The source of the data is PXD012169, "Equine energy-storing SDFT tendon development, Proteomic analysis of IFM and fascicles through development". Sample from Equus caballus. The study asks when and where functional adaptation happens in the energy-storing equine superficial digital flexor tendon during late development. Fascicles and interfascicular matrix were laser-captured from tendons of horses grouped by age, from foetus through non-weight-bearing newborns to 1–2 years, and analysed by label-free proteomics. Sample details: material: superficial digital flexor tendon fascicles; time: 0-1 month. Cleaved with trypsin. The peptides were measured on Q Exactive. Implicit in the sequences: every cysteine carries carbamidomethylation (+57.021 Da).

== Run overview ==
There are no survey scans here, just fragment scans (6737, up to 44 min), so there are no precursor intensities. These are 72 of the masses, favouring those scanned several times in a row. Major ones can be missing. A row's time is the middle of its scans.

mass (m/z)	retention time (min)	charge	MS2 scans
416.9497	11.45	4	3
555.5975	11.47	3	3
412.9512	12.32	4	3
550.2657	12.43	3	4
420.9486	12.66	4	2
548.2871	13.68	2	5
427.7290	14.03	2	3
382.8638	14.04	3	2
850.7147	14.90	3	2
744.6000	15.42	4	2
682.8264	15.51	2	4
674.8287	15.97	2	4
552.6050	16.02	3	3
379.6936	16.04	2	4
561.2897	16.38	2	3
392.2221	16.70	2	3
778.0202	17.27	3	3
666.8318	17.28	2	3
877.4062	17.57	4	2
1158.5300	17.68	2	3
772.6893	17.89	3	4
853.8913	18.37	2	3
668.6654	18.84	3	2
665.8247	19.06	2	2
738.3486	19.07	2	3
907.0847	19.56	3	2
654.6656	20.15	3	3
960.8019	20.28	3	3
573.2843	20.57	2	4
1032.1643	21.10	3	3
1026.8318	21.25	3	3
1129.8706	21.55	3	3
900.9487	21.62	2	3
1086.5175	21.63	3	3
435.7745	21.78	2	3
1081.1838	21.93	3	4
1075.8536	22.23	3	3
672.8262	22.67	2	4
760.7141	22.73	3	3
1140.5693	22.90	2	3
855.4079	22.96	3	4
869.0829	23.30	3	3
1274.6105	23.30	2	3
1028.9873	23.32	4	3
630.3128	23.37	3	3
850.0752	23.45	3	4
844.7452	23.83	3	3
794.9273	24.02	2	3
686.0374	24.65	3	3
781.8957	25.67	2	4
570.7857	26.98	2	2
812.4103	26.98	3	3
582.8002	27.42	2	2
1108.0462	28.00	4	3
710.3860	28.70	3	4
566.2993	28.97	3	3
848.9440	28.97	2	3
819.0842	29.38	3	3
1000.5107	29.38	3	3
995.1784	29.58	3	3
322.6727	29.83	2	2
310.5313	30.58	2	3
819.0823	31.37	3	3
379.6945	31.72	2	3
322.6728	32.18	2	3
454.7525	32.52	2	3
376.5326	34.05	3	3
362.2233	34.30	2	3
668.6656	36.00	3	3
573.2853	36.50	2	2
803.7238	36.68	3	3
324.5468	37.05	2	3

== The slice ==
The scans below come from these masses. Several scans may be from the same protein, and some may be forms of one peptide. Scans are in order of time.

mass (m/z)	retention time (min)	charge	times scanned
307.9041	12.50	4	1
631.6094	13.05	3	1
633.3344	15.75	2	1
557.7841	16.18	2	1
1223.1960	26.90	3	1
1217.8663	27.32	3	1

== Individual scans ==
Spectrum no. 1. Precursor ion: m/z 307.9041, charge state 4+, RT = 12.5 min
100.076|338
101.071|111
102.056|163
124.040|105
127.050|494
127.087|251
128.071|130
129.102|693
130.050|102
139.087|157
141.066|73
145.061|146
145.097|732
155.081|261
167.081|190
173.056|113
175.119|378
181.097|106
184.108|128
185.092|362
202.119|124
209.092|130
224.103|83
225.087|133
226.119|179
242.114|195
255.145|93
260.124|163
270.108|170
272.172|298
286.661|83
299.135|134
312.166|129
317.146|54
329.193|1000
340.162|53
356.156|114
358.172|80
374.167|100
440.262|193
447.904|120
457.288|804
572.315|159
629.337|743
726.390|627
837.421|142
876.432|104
Best hit: no reliable match

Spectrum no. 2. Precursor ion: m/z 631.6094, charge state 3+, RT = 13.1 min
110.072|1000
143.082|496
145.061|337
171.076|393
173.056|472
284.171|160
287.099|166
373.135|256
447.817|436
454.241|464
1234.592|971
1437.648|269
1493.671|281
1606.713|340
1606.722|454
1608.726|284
Best hit: DGNP(+15.99)GSDGPP(+15.99)GRDGQP(+15.99)GHK (doubtful, 35%)
Protein: Collagen type I alpha 2 chain (COL1A2, F6RTI8), if the peptide is right
Matched peaks: imm(H) = 110.072 | internal-P(+15.99)G-CO = 143.082 | a(2) = 145.061 | internal-P(+15.99)G = 171.076 | b(2) = 173.056 | y(2) = 284.171 | b(3) = 287.099 | internal-P(+15.99)GSD = 373.135 | y(4) = 454.241 | y(12) = 1234.592 | y(15) = 1493.671 | y(16) = 1606.722

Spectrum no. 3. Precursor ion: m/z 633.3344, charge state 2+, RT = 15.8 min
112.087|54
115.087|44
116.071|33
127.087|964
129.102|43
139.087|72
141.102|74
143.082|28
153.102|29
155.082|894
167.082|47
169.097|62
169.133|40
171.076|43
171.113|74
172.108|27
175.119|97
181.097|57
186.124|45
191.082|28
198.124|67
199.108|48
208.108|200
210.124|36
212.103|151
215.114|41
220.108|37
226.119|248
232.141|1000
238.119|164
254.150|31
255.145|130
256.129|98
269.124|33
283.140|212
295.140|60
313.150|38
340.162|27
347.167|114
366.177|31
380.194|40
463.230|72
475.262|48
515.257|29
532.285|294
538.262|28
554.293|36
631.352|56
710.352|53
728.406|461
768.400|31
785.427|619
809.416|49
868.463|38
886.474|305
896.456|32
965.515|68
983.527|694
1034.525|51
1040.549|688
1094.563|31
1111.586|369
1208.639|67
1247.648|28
Best hit: GPAGPTGPVGKDGR (confident, 99%)
Protein: Collagen type I alpha 2 chain (COL1A2, F6RTI8)
Matched peaks: imm(R-NH3) = 112.087 | a(2) = 127.087 | internal-PA-CO = 141.102 | b(2) = 155.082 | internal-PA = 169.097 | internal-PT-CO = 171.113 | y(1) = 175.119 | internal-PT-H2O = 181.097 | internal-GK = 186.124 | a(3) = 198.124 | internal-PT = 199.108 | b(3)-H2O = 208.108 | y(2)-NH3 = 215.114 | b(3) = 226.119 | y(2) = 232.141 | internal-GPT-H2O = 238.119 | internal-GPV = 254.150 | a(4) = 255.145 | internal-GPT = 256.129 | b(4) = 283.140 | internal-GPTG = 313.150 | y(3) = 347.167 | b(5) = 380.194 | b(6)-H2O = 463.230 | y(4) = 475.262 | y(5)-NH3 = 515.257 | y(5) = 532.285 | b(7) = 538.262 | internal-PVGKDG = 554.293 | y(6) = 631.352 | y(7) = 728.406 | y(8)-NH3 = 768.400 | y(8) = 785.427 | y(9)-H2O = 868.463 | y(9) = 886.474 | y(10)-H2O = 965.515 | y(10) = 983.527 | b(12) = 1034.525 | y(11) = 1040.549 | y(12)-NH3 = 1094.563 | y(12) = 1111.586 | y(13) = 1208.639

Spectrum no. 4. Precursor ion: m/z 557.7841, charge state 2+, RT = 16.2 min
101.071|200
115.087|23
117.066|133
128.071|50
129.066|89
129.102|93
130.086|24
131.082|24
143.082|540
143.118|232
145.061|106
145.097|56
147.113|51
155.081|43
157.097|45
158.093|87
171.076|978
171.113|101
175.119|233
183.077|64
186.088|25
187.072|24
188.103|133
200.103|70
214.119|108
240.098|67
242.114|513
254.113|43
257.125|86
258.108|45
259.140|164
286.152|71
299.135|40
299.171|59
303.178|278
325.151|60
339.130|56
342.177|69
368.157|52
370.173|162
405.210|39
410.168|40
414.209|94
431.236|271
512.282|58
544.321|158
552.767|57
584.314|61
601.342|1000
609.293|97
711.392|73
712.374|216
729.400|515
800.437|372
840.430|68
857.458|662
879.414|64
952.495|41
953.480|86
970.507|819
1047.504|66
Best hit: GSP(+15.99)GAQGLQGAR (fairly confident, 90%)
Protein: Collagen type II alpha 1 chain (COL2A1, A0A5F5PIB7)
Matched peaks: imm(Q) = 101.071 | a(2) = 117.066 | internal-GA = 129.066 | internal-P(+15.99)G-CO = 143.082 | internal-GL-CO = 143.118 | b(2) = 145.061 | y(1)-NH3 = 158.093 | internal-P(+15.99)G = 171.076 | internal-GL = 171.113 | y(1) = 175.119 | internal-QG = 186.088 | internal-AQ = 200.103 | b(3)-H2O = 240.098 | internal-P(+15.99)GA = 242.114 | internal-GAQ = 257.125 | b(3) = 258.108 | y(3)-NH3 = 286.152 | internal-QGL = 299.171 | y(3) = 303.178 | b(5)-H2O = 368.157 | internal-P(+15.99)GAQ = 370.173 | y(4)-NH3 = 414.209 | y(4) = 431.236 | y(5) = 544.321 | y(6)-NH3 = 584.314 | y(6) = 601.342 | y(7)-NH3 = 712.374 | y(7) = 729.400 | y(8) = 800.437 | y(9)-NH3 = 840.430 | y(9) = 857.458 | y(10)-NH3 = 953.480 | y(10) = 970.507

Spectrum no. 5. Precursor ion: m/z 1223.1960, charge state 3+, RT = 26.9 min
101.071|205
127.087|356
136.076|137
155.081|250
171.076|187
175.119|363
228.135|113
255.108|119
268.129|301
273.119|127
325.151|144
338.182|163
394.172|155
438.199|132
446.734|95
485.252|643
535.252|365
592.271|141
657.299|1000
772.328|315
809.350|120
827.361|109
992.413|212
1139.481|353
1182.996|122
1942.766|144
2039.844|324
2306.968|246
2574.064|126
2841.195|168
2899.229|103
Best hit: none found

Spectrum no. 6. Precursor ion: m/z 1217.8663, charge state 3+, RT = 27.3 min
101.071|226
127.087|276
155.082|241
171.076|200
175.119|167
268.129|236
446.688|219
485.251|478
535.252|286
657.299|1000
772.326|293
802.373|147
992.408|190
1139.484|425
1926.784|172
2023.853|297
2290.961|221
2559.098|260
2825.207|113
Best hit: unknown

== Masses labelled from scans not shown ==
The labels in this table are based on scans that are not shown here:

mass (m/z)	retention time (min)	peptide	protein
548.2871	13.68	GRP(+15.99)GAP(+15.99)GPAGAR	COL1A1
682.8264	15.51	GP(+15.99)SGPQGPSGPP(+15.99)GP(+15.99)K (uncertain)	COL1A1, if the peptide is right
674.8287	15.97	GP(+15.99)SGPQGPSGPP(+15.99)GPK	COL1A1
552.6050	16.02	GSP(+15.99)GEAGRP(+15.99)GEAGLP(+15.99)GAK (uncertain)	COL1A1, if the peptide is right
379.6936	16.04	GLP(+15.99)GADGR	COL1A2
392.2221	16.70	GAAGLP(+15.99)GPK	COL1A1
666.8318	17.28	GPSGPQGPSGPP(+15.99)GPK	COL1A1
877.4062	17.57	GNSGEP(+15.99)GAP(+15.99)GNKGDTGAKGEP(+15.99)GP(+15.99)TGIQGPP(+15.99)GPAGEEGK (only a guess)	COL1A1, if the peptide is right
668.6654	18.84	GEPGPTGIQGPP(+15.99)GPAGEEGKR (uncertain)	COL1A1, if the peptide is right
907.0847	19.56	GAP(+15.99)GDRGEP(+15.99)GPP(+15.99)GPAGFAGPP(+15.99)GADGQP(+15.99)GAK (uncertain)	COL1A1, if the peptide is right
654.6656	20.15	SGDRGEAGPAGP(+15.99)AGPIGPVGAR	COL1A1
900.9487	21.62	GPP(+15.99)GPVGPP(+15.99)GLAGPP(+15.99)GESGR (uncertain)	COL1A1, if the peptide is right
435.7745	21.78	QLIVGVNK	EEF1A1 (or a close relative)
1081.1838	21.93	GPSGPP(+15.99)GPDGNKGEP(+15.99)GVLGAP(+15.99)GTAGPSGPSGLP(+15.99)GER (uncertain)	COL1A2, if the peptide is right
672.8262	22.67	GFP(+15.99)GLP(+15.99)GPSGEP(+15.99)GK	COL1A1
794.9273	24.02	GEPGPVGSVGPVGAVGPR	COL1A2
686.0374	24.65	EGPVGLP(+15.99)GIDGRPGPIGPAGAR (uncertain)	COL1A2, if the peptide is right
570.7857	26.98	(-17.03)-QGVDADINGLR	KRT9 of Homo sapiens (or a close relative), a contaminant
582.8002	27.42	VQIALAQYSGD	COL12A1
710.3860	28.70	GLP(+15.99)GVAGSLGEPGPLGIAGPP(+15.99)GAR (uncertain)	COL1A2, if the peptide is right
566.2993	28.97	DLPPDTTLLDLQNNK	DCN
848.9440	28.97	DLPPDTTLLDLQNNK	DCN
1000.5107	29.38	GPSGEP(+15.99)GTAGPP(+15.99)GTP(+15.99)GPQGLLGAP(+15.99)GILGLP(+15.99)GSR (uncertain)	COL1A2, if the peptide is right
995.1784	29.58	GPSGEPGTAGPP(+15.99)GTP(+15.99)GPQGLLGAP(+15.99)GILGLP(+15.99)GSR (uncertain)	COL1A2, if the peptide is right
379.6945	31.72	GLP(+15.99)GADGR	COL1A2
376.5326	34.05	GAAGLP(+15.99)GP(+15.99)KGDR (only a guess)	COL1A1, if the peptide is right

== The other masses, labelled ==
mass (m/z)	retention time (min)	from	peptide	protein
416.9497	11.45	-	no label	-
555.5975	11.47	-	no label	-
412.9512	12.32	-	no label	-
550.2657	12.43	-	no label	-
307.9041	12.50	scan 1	no label	-
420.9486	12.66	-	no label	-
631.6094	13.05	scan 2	DGNP(+15.99)GSDGPP(+15.99)GRDGQP(+15.99)GHK (only a guess)	COL1A2, if the peptide is right
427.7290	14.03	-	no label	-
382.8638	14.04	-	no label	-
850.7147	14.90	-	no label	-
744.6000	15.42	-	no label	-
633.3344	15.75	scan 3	GPAGPTGPVGKDGR	COL1A2
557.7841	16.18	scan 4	GSP(+15.99)GAQGLQGAR	COL2A1
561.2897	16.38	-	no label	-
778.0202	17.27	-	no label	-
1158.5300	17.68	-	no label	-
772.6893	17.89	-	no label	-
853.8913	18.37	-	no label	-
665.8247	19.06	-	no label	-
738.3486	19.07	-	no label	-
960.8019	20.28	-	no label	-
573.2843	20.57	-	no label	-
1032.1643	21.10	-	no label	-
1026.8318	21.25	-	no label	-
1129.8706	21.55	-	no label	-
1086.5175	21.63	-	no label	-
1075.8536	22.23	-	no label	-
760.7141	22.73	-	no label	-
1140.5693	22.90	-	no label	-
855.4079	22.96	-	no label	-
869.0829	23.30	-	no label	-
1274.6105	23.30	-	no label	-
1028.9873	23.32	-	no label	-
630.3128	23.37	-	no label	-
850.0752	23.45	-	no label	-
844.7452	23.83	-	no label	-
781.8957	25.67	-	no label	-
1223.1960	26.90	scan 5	no label	-
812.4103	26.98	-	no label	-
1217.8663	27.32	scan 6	no label	-
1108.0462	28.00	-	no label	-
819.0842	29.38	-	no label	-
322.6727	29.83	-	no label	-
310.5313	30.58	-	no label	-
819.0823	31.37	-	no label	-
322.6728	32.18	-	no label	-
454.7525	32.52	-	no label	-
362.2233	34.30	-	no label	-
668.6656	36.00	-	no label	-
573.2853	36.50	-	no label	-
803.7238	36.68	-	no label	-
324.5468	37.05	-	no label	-